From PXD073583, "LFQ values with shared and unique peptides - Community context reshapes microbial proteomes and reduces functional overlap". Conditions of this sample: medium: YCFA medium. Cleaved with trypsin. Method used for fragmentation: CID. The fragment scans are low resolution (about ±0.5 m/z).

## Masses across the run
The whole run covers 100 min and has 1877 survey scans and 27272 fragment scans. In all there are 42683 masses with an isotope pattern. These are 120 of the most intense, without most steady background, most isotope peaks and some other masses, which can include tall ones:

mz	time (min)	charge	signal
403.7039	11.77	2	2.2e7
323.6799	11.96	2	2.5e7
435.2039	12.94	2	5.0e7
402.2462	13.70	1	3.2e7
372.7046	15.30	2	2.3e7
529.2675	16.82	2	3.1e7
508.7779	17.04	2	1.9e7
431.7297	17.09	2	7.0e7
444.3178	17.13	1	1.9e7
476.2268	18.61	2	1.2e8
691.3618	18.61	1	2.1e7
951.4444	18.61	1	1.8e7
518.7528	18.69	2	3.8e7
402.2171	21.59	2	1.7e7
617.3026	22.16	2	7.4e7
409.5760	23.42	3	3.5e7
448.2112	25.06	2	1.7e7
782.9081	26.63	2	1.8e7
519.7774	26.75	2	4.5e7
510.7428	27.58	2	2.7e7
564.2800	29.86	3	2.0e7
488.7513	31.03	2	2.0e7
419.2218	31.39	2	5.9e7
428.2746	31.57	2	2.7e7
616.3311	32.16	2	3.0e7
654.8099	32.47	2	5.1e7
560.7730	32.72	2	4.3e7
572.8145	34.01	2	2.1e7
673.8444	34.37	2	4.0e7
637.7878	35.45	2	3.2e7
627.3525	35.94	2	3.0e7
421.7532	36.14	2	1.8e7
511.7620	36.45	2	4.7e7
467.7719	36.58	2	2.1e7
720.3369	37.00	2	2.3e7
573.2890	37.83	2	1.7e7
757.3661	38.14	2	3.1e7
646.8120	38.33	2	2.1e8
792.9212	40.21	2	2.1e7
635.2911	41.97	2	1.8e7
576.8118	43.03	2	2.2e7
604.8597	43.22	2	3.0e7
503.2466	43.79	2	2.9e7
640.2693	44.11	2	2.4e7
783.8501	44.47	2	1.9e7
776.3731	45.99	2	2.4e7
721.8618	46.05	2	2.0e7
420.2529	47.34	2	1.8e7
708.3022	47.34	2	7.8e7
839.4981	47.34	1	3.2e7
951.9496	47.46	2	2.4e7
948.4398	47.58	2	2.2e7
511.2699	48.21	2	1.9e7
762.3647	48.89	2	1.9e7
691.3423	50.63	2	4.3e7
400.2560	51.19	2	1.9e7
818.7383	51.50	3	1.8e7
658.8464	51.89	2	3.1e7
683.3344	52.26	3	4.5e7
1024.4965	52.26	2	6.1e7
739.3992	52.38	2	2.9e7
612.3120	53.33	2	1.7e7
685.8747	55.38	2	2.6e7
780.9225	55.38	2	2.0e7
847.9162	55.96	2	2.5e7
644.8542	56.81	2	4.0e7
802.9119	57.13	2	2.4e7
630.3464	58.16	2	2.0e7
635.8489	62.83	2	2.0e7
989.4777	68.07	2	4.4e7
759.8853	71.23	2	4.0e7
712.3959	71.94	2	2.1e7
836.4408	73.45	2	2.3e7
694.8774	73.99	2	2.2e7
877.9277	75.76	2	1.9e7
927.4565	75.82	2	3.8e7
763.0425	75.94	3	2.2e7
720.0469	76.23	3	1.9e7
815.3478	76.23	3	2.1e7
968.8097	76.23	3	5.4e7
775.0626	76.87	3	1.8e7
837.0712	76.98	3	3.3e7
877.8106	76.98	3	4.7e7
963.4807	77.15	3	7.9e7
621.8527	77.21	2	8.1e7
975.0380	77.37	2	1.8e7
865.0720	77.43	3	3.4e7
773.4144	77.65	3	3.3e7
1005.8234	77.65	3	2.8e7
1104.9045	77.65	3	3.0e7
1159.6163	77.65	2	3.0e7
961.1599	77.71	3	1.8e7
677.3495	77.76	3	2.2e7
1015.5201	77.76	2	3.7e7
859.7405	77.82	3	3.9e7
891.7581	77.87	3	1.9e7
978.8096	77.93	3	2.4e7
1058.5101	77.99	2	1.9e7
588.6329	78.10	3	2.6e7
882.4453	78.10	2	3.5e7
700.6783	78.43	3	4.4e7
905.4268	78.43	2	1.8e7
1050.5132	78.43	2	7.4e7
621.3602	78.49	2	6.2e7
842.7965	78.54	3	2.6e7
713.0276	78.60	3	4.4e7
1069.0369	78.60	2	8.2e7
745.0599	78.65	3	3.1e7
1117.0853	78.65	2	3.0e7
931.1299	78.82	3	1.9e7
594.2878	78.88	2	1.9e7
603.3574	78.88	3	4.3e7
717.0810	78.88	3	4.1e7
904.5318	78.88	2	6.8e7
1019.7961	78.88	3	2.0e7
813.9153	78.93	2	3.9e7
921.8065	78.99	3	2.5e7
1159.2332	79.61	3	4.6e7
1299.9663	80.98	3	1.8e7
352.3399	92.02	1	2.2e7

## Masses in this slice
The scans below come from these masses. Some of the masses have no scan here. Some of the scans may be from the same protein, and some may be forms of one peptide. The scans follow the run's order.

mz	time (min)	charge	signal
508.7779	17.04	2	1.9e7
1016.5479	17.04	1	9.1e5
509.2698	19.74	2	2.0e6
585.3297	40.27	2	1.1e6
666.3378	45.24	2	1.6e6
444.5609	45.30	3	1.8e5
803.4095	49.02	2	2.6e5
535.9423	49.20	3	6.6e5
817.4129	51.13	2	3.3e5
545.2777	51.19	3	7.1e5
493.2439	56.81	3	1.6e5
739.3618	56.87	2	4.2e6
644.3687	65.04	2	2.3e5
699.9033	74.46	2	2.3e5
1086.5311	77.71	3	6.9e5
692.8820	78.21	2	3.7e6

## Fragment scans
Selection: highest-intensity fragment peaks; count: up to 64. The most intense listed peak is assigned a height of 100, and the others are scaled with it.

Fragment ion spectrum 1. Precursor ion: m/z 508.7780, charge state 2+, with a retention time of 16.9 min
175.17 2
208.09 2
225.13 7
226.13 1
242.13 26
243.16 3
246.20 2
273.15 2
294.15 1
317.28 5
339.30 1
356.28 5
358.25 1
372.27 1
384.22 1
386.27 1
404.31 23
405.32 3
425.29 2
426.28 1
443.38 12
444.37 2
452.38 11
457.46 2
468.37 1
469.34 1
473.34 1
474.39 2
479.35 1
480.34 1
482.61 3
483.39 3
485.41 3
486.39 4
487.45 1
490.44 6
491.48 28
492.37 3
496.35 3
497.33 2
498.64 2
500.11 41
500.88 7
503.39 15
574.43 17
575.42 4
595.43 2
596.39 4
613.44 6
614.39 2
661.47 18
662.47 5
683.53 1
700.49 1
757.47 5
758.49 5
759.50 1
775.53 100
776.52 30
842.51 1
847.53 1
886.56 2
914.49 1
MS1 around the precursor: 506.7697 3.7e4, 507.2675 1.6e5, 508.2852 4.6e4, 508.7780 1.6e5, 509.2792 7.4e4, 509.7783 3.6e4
Proposed peptide: LQNSAVSAAR
Reliability: firm, 99%
From: Acetyl-CoA carboxylase, carboxyltransferase component (SAMN02745229_02303, A0A1M5ZIK5, Butyrivibrio fibrisolvens)
Annotated peaks: y2+ 246.20; y3+ 317.28; y4+ 404.31; y5+ 503.39; y6+ 574.43; y7+ 661.47; y8+ 775.53; y9++ 452.38; b2+ 242.13; b3+ 356.28; b4+ 443.38; b6+ 613.44; y5-H2O+ 485.41; y8-H2O+ 757.47; y8-NH3+ 758.49; b2-NH3+ 225.13; b4-H2O+ 425.29; b5-H2O+ 496.35; b6-H2O+ 595.43; b6-NH3+ 596.39; precursor-H2O++ 500.11; y4+ isotope 405.32; b4+ isotope 444.37; y6+ isotope 575.42; b6+ isotope 614.39; y7+ isotope 662.47; y8-NH3+ isotope 759.50; y8+ isotope 776.52

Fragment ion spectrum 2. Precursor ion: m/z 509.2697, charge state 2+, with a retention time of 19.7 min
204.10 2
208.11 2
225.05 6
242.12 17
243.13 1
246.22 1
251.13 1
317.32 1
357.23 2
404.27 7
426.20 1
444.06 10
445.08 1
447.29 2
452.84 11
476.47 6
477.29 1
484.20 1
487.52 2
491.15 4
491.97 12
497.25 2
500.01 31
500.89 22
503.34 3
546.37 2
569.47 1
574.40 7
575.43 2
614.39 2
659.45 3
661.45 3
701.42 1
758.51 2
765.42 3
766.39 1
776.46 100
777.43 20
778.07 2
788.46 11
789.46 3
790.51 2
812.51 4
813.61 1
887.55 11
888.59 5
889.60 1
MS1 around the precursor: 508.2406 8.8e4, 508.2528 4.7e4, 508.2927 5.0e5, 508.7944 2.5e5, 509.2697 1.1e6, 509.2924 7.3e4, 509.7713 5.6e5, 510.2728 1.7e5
Relative to scan 1, this peptide measures about 0.98 Da heavier. The peaks in common include that scan's b2+, y2+, y4+, y5+, y6+, y7+ and y9++.
Proposed peptide: LQN[Deamidated]SAVSAAR
Reliability: firm, 99%
From: Acetyl-CoA carboxylase, carboxyltransferase component (SAMN02745229_02303, A0A1M5ZIK5, Butyrivibrio fibrisolvens)
Annotated peaks: y2+ 246.22; y4+ 404.27; y5+ 503.34; y6+ 574.40; y7+ 661.45; y8+ 776.46; y9++ 452.84; b2+ 242.12; b6+ 614.39; b7+ 701.42; y9-NH3+ 887.55; b2-NH3+ 225.05; b5-H2O+ 497.25; y9-H2O++ or b4+ 444.06; precursor-H2O++ 500.01; y6+ isotope 575.43; y8+ isotope 777.43; y9-NH3+ isotope 888.59

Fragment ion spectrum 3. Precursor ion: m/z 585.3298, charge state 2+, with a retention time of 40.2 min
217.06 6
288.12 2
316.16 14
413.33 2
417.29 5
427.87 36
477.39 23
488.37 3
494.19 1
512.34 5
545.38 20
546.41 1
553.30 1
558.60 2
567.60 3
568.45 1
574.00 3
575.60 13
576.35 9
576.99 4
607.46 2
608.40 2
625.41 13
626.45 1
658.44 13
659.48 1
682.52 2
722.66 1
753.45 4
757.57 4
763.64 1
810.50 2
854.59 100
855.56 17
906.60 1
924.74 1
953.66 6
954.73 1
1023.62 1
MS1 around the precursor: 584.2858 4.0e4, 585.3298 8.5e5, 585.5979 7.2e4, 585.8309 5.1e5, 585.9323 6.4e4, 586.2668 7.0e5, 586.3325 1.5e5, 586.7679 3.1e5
Proposed peptide: TDVPVIGAGNVK
Reliability: firm, 99%
From: Histidine biosynthesis bifunctional protein HisIE (hisI, A0A1M5ZGB8, Butyrivibrio fibrisolvens)
Annotated peaks: y4+ 417.29; y5+ 488.37; y6+ 545.38; y7+ 658.44; y8+ 757.57; y9+ 854.59; y9++ 427.87; y10+ 953.66; y10++ 477.39; b2+ 217.06; b3+ 316.16; b4+ 413.33; b5+ 512.34; b6+ 625.41; b7+ 682.52; b8+ 753.45; b9+ 810.50; b11+ 1023.62; b6-H2O+ 607.46; a3+ 288.12; y6+ isotope 546.41; b6+ isotope 626.45; y7+ isotope 659.48; y9+ isotope 855.56; y10+ isotope 954.73

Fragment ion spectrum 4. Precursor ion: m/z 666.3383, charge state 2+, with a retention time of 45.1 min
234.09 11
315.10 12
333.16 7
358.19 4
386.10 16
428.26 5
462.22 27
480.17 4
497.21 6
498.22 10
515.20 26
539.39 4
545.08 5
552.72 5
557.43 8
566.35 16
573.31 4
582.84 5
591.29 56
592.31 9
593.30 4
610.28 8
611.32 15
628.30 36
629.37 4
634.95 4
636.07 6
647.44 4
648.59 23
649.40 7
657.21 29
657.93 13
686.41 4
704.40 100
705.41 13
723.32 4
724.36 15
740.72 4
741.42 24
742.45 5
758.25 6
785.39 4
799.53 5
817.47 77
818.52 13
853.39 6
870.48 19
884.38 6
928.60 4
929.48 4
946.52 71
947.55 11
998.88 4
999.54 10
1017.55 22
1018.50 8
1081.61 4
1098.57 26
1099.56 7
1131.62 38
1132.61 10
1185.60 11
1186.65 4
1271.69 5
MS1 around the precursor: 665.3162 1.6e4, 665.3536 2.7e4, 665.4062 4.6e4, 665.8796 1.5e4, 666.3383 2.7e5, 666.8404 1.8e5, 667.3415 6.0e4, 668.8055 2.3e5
Proposed peptide: AENAEILEEVSK
Reliability: firm, 99%
From: Histidine biosynthesis bifunctional protein HisIE (hisI, A0A1M5ZGB8, Butyrivibrio fibrisolvens)
Annotated peaks: y2+ 234.09; y3+ 333.16; y4+ 462.22; y5+ 591.29; y6+ 704.40; y7+ 817.47; y8+ 946.52; y9+ 1017.55; y10+ 1131.62; y10++ 566.35; b3+ 315.10; b4+ 386.10; b5+ 515.20; b6+ 628.30; b7+ 741.42; b8+ 870.48; b10+ 1098.57; b11+ 1185.60; y5-H2O+ 573.31; y6-H2O+ 686.41; y7-H2O+ 799.53; y8-H2O+ 928.60; y8-NH3+ 929.48; b5-H2O+ 497.21; b5-NH3+ 498.22; b6-H2O+ 610.28; b6-NH3+ 611.32; b7-H2O+ 723.32; b7-NH3+ 724.36; b8-NH3+ 853.39; b10-NH3+ 1081.61; a4+ 358.19; b9+ or y9-H2O+ 999.54; precursor-H2O++ 657.21; y5+ isotope 592.31; b6+ isotope 629.37; y6+ isotope 705.41; b7+ isotope 742.45; y7+ isotope 818.52; y8+ isotope 947.55; y9+ isotope 1018.50; b10+ isotope 1099.56; y10+ isotope 1132.61; b11+ isotope 1186.65

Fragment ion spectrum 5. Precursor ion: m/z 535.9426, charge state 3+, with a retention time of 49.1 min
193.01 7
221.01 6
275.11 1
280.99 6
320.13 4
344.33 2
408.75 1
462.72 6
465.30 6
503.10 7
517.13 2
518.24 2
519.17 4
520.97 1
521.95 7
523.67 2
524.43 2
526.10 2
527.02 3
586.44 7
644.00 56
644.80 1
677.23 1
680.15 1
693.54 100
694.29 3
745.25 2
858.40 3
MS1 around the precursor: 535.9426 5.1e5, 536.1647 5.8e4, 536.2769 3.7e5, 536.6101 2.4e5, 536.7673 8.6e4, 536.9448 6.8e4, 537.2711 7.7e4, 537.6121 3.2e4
Proposed peptide: GYVDEIIEPADTRK
Reliability: firm, 99%
From: Acetyl-CoA carboxylase, carboxyltransferase component (SAMN02745229_02303, A0A1M5ZIK5, Butyrivibrio fibrisolvens)
Annotated peaks: y4+ 519.17; y8++ 465.30; y9++ 521.95; y10++ 586.44; y11++ 644.00; y12++ 693.54; y12+++ 462.72; y13+++ 517.13; b2+ 221.01; b3+ 320.13; b6+ 677.23; a2+ 193.01

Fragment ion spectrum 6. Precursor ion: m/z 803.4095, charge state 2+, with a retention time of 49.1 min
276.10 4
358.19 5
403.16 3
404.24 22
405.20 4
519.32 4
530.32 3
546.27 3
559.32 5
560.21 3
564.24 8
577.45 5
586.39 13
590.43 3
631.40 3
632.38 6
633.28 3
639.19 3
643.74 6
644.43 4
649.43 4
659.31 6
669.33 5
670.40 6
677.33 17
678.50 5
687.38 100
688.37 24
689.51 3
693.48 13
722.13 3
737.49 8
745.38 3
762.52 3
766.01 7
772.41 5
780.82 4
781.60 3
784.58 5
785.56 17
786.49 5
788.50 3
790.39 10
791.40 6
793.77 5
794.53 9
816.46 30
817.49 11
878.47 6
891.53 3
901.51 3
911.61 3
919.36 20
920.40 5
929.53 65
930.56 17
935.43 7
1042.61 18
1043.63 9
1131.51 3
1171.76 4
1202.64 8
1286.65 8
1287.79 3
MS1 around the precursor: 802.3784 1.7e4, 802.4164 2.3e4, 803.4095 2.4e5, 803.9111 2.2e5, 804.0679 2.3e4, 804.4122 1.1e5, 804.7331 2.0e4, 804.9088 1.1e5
Same neutral mass as scan 5, in a different charge state and at about the same time. Recurring here: that scan's b6+, y4+, y10++ and y12++.
Proposed peptide: GYVDEIIEPADTRK
Reliability: firm, 99%
From: Acetyl-CoA carboxylase, carboxyltransferase component (SAMN02745229_02303, A0A1M5ZIK5, Butyrivibrio fibrisolvens)
Annotated peaks: y3+ 404.24; y4+ 519.32; y5+ 590.43; y6+ 687.38; y7+ 816.46; y8+ 929.53; y9+ 1042.61; y10+ 1171.76; y10++ 586.39; y11+ 1286.65; y12++ 693.48; b5+ 564.24; b6+ 677.33; b7+ 790.39; b8+ 919.36; b11+ 1202.64; y6-H2O+ 669.33; y6-NH3+ 670.40; b5-H2O+ 546.27; b6-H2O+ 659.31; b7-H2O+ 772.41; b8-H2O+ 901.51; precursor-H2O++ 794.53; y3+ isotope 405.20; b6+ isotope 678.50; y6+ isotope 688.37; b7+ isotope 791.40; y7+ isotope 817.49; b8+ isotope 920.40; y8+ isotope 930.56; y9+ isotope 1043.63; y11+ isotope 1287.79

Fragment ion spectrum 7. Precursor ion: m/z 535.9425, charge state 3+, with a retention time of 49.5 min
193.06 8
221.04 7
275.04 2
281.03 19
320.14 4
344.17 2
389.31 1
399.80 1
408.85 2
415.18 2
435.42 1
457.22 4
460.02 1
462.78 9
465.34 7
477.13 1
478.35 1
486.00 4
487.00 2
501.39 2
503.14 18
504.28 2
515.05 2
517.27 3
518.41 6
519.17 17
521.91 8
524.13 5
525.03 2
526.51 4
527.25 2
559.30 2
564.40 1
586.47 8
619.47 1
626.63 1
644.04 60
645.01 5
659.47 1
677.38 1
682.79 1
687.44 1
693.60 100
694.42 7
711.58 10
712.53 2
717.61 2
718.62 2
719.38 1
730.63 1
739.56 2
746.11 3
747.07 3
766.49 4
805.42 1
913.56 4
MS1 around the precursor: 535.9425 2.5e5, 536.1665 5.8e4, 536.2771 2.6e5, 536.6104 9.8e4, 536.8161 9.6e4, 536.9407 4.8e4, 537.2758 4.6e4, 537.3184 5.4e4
The same precursor as scan 5 and at about the same time. Recurring here: scan 5's b3+, y4+, y8++, y9++, y10++, y11++, y12++ and y12+++.
Proposed peptide: GYVDEIIEPADTRK
Reliability: firm, 99%
From: Acetyl-CoA carboxylase, carboxyltransferase component (SAMN02745229_02303, A0A1M5ZIK5, Butyrivibrio fibrisolvens)
Annotated peaks: y4+ 519.17; y6++ 344.17; y7++ 408.85; y8++ 465.34; y9++ 521.91; y10++ 586.47; y11++ 644.04; y12++ 693.60; y12+++ 462.78; b2+ 221.04; b3+ 320.14; a2+ 193.06

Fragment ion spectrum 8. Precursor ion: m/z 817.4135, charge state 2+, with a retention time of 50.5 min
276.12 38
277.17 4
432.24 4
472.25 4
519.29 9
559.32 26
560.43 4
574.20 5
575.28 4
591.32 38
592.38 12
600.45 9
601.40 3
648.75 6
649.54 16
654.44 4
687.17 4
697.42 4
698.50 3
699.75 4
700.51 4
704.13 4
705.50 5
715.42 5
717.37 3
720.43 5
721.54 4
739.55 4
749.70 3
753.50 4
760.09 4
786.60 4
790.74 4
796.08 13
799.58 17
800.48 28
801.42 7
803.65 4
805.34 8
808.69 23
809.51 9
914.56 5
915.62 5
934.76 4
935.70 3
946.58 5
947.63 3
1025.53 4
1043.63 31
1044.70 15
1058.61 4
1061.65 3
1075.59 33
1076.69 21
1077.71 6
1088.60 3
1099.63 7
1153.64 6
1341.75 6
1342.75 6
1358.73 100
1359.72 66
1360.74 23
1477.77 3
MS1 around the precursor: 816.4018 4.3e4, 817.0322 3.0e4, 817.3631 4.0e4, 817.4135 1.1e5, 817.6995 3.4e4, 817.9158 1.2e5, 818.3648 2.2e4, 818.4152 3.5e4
Proposed peptide: RGYVDEIIEPADTR
Reliability: firm, 99%
From: Acetyl-CoA carboxylase, carboxyltransferase component (SAMN02745229_02303, A0A1M5ZIK5, Butyrivibrio fibrisolvens)
Annotated peaks: y2+ 276.12; y5+ 559.32; y8+ 914.56; y9+ 1043.63; y13+ 1477.77; y13++ 739.55; b5+ 591.32; b6+ 720.43; b8+ 946.58; b9+ 1075.59; b12+ 1358.73; y9-H2O+ 1025.53; b5-NH3+ 574.20; b9-NH3+ 1058.61; b12-NH3+ 1341.75; precursor-H2O++ 808.69; y5+ isotope 560.43; b5+ isotope 592.38; b8+ isotope 947.63; y9+ isotope 1044.70; b9+ isotope 1076.69; b12+ isotope 1359.72

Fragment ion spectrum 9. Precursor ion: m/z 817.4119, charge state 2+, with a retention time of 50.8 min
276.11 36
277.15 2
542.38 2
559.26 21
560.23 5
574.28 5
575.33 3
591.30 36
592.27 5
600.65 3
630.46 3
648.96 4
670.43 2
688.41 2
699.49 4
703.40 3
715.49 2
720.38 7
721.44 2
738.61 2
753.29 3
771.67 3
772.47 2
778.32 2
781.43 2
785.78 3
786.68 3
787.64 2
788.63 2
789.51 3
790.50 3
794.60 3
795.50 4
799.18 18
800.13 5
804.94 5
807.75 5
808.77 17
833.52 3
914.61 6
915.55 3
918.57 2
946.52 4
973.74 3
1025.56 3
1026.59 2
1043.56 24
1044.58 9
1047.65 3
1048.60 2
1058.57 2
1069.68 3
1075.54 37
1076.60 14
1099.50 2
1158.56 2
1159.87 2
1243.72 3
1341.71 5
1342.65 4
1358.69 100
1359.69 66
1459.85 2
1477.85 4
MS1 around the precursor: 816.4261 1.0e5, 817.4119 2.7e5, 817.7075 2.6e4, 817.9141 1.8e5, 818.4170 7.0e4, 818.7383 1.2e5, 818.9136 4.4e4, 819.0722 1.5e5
Same precursor as scan 8 and at about the same time. Recurring here: scan 8's b8+, b9+, b12+, y2+, y5+, y8+, y9+ and y13+.
Proposed peptide: RGYVDEIIEPADTR
Reliability: firm, 99%
From: Acetyl-CoA carboxylase, carboxyltransferase component (SAMN02745229_02303, A0A1M5ZIK5, Butyrivibrio fibrisolvens)
Annotated peaks: y2+ 276.11; y5+ 559.26; y6+ 688.41; y8+ 914.61; y9+ 1043.56; y10+ 1158.56; y13+ 1477.85; b5+ 591.30; b6+ 720.38; b7+ 833.52; b8+ 946.52; b9+ 1075.54; b11+ 1243.72; b12+ 1358.69; y5-NH3+ 542.38; y6-H2O+ 670.43; y9-H2O+ 1025.56; b5-NH3+ 574.28; b6-NH3+ 703.40; b9-NH3+ 1058.57; b12-NH3+ 1341.71; a8+ 918.57; precursor-H2O++ 808.77; y5+ isotope 560.23; b5+ isotope 592.27; b6+ isotope 721.44; y8+ isotope 915.55; y9+ isotope 1044.58; b9+ isotope 1076.60; b12-NH3+ isotope 1342.65; b12+ isotope 1359.69

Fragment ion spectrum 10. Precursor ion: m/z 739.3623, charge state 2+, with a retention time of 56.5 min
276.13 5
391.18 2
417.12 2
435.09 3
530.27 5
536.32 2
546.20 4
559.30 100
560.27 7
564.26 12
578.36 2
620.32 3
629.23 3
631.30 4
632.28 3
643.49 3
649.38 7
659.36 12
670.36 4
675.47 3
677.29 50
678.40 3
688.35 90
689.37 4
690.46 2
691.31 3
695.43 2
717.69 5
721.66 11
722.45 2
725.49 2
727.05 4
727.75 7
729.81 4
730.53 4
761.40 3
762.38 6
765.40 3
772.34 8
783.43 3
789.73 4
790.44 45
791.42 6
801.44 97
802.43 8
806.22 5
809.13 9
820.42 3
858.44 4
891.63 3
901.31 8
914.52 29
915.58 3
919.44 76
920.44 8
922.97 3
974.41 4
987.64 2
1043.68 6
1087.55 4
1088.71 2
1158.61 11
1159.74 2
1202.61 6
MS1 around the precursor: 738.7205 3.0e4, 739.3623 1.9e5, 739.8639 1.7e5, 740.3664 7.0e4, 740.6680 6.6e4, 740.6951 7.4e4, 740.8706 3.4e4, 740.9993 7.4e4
Against scan 6, the neutral mass is about 128.09 Da lighter. Shared peaks include scan 6's b5+, b6+, b7+, b8+ and b11+. Shifted by that mass: scan 6's y3+ to 276.13 (y2+ here), y4+ to 391.18 (y3+ here), y6+ to 559.30 (y5+ here), y7+ to 688.35 (y6+ here), y8+ to 801.44 (y7+ here).
Proposed peptide: GYVDEIIEPADTR
Reliability: firm, 99%
From: Acetyl-CoA carboxylase, carboxyltransferase component (SAMN02745229_02303, A0A1M5ZIK5, Butyrivibrio fibrisolvens)
Annotated peaks: y2+ 276.13; y3+ 391.18; y5+ 559.30; y6+ 688.35; y7+ 801.44; y8+ 914.52; y9+ 1043.68; y10+ 1158.61; b5+ 564.26; b6+ 677.29; b7+ 790.44; b8+ 919.44; b10+ 1087.55; b11+ 1202.61; y6-H2O+ 670.36; y7-H2O+ 783.43; b4-H2O+ 417.12; b5-H2O+ 546.20; b6-H2O+ 659.36; b7-H2O+ 772.34; a5+ 536.32; a6+ 649.38; y5+ isotope 560.27; b6+ isotope 678.40; y6+ isotope 689.37; b7+ isotope 791.42; y7+ isotope 802.43; y8+ isotope 915.58; b8+ isotope 920.44; b10+ isotope 1088.71; y10+ isotope 1159.74

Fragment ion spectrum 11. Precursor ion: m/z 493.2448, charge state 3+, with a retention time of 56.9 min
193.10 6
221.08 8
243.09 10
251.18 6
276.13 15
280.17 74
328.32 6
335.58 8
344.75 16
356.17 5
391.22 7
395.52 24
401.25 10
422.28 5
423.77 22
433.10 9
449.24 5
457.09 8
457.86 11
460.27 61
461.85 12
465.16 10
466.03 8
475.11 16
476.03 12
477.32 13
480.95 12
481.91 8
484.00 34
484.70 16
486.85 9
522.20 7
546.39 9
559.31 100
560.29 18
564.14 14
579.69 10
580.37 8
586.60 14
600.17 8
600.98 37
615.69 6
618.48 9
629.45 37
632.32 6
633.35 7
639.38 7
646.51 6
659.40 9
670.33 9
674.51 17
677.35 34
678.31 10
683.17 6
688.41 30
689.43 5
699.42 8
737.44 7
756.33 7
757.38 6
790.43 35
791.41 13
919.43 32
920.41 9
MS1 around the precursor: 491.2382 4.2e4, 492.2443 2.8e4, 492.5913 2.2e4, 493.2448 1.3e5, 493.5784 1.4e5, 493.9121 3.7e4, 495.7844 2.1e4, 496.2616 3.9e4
The same neutral mass as scan 10, at another charge and at about the same time. Shared peaks include that scan's b5+, b6+, b7+, b8+, y2+, y3+, y5+ and y6+.
Proposed peptide: GYVDEIIEPADTR
Reliability: firm, 99%
From: Acetyl-CoA carboxylase, carboxyltransferase component (SAMN02745229_02303, A0A1M5ZIK5, Butyrivibrio fibrisolvens)
Annotated peaks: y2+ 276.13; y3+ 391.22; y5+ 559.31; y5++ 280.17; y6+ 688.41; y6++ 344.75; y7++ 401.25; y8++ 457.86; y9++ 522.20; y10++ 579.69; y11++ 629.45; b2+ 221.08; b5+ 564.14; b6+ 677.35; b7+ 790.43; b8+ 919.43; b8++ 460.27; y6-H2O+ 670.33; a2+ 193.10; y5+ isotope 560.29; b6+ isotope 678.31; y6+ isotope 689.43; b7+ isotope 791.41; b8+ isotope 920.41

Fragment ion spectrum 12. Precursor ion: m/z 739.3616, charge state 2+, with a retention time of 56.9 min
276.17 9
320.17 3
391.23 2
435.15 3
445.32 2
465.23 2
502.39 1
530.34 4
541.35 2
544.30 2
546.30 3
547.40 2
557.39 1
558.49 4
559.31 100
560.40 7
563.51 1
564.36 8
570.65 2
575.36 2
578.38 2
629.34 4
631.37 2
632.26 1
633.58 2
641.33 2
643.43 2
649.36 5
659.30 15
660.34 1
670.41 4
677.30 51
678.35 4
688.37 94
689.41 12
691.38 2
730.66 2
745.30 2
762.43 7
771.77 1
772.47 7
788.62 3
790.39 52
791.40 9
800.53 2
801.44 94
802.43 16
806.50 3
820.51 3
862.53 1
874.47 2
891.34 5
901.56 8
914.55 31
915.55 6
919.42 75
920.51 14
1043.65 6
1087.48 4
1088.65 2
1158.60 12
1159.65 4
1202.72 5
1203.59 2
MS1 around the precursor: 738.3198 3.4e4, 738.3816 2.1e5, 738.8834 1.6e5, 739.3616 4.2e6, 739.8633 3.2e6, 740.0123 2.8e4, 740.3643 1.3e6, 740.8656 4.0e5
The same precursor as scan 10 and at about the same time. The peaks in common include scan 10's y2+, y3+, y5+, y6+, y7+, y8+, y9+ and y10+.
Proposed peptide: GYVDEIIEPADTR
Reliability: firm, 99%
From: Acetyl-CoA carboxylase, carboxyltransferase component (SAMN02745229_02303, A0A1M5ZIK5, Butyrivibrio fibrisolvens)
Annotated peaks: y2+ 276.17; y3+ 391.23; y5+ 559.31; y6+ 688.37; y7+ 801.44; y8+ 914.55; y9+ 1043.65; y10+ 1158.60; y11++ 629.34; b3+ 320.17; b4+ 435.15; b5+ 564.36; b6+ 677.30; b7+ 790.39; b8+ 919.42; b10+ 1087.48; b11+ 1202.72; y5-H2O+ 541.35; y6-H2O+ 670.41; b5-H2O+ 546.30; b6-H2O+ 659.30; b7-H2O+ 772.47; b8-H2O+ 901.56; a6+ 649.36; a7+ 762.43; y5+ isotope 560.40; b6+ isotope 678.35; y6+ isotope 689.41; b7+ isotope 791.40; y7+ isotope 802.43; y8+ isotope 915.55; b8+ isotope 920.51; b10+ isotope 1088.65; y10+ isotope 1159.65; b11+ isotope 1203.59

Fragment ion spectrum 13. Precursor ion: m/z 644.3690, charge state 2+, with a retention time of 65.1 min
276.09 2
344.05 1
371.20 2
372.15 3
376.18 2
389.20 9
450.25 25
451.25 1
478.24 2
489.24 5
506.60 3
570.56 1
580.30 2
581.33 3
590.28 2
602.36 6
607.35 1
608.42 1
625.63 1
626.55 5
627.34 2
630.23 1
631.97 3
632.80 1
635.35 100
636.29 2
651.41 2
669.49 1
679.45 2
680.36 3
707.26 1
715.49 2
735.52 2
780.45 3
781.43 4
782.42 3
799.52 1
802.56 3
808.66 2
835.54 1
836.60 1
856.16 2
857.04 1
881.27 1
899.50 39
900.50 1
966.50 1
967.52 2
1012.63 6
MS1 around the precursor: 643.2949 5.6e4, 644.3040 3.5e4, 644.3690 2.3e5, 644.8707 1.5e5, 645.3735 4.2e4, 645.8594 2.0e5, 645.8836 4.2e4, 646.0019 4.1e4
Proposed peptide: QFIPSIILNDK
Reliability: firm, 99%
From: Histidine biosynthesis bifunctional protein HisIE (hisI, A0A1M5ZGB8, Butyrivibrio fibrisolvens)
Annotated peaks: y4+ 489.24; y5+ 602.36; y6+ 715.49; y7+ 802.56; y8+ 899.50; y8++ 450.25; y9+ 1012.63; y10++ 580.30; b2+ 276.09; b3+ 389.20; b3-H2O+ 371.20; b3-NH3+ 372.15; b7-H2O+ 781.43; precursor-H2O++ 635.35; y8+ isotope 900.50

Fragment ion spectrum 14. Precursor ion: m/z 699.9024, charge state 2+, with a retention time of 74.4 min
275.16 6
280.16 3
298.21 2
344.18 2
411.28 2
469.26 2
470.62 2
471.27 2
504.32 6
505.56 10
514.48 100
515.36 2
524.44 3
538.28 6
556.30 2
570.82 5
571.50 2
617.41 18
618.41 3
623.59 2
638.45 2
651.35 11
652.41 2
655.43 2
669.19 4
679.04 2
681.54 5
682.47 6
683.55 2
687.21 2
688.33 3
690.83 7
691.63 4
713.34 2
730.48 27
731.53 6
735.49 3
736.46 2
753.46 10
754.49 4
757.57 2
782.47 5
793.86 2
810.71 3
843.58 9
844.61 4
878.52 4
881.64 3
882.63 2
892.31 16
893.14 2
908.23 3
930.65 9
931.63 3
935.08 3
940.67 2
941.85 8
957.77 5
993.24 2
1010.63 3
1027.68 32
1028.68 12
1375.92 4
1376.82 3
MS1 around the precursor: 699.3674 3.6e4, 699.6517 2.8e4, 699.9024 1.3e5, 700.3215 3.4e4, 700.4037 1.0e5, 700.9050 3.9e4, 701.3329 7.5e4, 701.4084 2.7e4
Proposed peptide: [Gln->pyro-Glu]-QFIPSIILNDKK
Reliability: firm, 99%
From: Histidine biosynthesis bifunctional protein HisIE (hisI, A0A1M5ZGB8, Butyrivibrio fibrisolvens)
Annotated peaks: y2+ 275.16; y4+ 504.32; y5+ 617.41; y6+ 730.48; y7+ 843.58; y8+ 930.65; y9+ 1027.68; y9++ 514.48; b4+ 469.26; b5+ 556.30; b7+ 782.47; y9-NH3+ 1010.63; y9-H2O++ 505.56; b5-H2O+ 538.28; b6-H2O+ 651.35; b8-NH3+ 878.52; y5+ isotope 618.41; y6+ isotope 731.53; y7+ isotope 844.61; y8+ isotope 931.63; y9+ isotope 1028.68

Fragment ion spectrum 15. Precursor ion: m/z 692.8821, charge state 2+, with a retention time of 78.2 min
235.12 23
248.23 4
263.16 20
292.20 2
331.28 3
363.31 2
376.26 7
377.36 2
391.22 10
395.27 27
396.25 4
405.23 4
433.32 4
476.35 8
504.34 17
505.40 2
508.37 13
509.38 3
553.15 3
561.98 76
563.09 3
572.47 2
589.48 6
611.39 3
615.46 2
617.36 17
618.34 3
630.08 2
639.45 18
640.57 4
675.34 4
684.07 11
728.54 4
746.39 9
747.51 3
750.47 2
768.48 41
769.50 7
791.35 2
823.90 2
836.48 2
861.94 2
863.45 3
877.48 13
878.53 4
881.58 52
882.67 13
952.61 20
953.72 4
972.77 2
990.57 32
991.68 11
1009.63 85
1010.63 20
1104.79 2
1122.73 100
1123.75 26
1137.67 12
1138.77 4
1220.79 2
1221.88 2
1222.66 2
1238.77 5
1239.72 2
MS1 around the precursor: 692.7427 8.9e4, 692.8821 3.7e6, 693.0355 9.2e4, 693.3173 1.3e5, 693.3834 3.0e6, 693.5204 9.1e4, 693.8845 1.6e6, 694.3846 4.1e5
Proposed peptide: YVIGALEMLFTK
Reliability: firm, 99%
From: Acetyl-CoA carboxylase, carboxyltransferase component (SAMN02745229_02303, A0A1M5ZIK5, Butyrivibrio fibrisolvens)
Annotated peaks: y2+ 248.23; y3+ 395.27; y4+ 508.37; y5+ 639.45; y6+ 768.48; y7+ 881.58; y8+ 952.61; y9+ 1009.63; y10+ 1122.73; y10++ 561.98; y11++ 611.39; b2+ 263.16; b3+ 376.26; b4+ 433.32; b5+ 504.34; b6+ 617.36; b7+ 746.39; b8+ 877.48; b9+ 990.57; b10+ 1137.67; b11+ 1238.77; y6-H2O+ 750.47; y7-H2O+ 863.45; b7-H2O+ 728.54; b11-H2O+ 1220.79; a2+ 235.12; a4+ 405.23; a5+ 476.35; a6+ 589.48; precursor-H2O++ 684.07; y3+ isotope 396.25; y4+ isotope 509.38; b6+ isotope 618.34; y5+ isotope 640.57; b7+ isotope 747.51; y6+ isotope 769.50; b8+ isotope 878.53; y7+ isotope 882.67; y8+ isotope 953.72; b9+ isotope 991.68; y9+ isotope 1010.63; y10+ isotope 1123.75; b10+ isotope 1138.77; b11+ isotope 1239.72

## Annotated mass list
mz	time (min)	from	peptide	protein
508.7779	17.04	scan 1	LQNSAVSAAR	Acetyl-CoA carboxylase, carboxyltransferase component (A0A1M5ZIK5)
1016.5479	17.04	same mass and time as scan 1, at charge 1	LQNSAVSAAR	Acetyl-CoA carboxylase, carboxyltransferase component (A0A1M5ZIK5)
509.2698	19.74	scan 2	LQN[Deamidated]SAVSAAR	Acetyl-CoA carboxylase, carboxyltransferase component (A0A1M5ZIK5)
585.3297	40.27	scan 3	TDVPVIGAGNVK	hisI
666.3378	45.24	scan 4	AENAEILEEVSK	hisI
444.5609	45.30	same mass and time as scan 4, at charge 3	AENAEILEEVSK	hisI
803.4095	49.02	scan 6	GYVDEIIEPADTRK	Acetyl-CoA carboxylase, carboxyltransferase component (A0A1M5ZIK5)
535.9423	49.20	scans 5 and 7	GYVDEIIEPADTRK	Acetyl-CoA carboxylase, carboxyltransferase component (A0A1M5ZIK5)
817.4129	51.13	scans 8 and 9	RGYVDEIIEPADTR	Acetyl-CoA carboxylase, carboxyltransferase component (A0A1M5ZIK5)
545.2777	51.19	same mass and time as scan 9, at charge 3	RGYVDEIIEPADTR	Acetyl-CoA carboxylase, carboxyltransferase component (A0A1M5ZIK5)
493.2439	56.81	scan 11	GYVDEIIEPADTR	Acetyl-CoA carboxylase, carboxyltransferase component (A0A1M5ZIK5)
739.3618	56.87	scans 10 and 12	GYVDEIIEPADTR	Acetyl-CoA carboxylase, carboxyltransferase component (A0A1M5ZIK5)
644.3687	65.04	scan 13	QFIPSIILNDK	hisI
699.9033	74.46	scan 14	[Gln->pyro-Glu]-QFIPSIILNDKK	hisI
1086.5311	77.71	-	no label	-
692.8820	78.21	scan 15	YVIGALEMLFTK	Acetyl-CoA carboxylase, carboxyltransferase component (A0A1M5ZIK5)

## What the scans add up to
- Scans 1, 2, 5, 6, 7, 8, 9, 10, 11, 12 and 15: 5 peptides of Acetyl-CoA carboxylase, carboxyltransferase component (SAMN02745229_02303, A0A1M5ZIK5, Butyrivibrio fibrisolvens). These scans cover residues 425-461 of its 473 residues.
- Scans 3, 4, 13 and 14: 4 peptides of Histidine biosynthesis bifunctional protein HisIE (hisI, A0A1M5ZGB8, Butyrivibrio fibrisolvens). These scans cover residues 4-15, 71-82 and 105-116 of its 455 residues.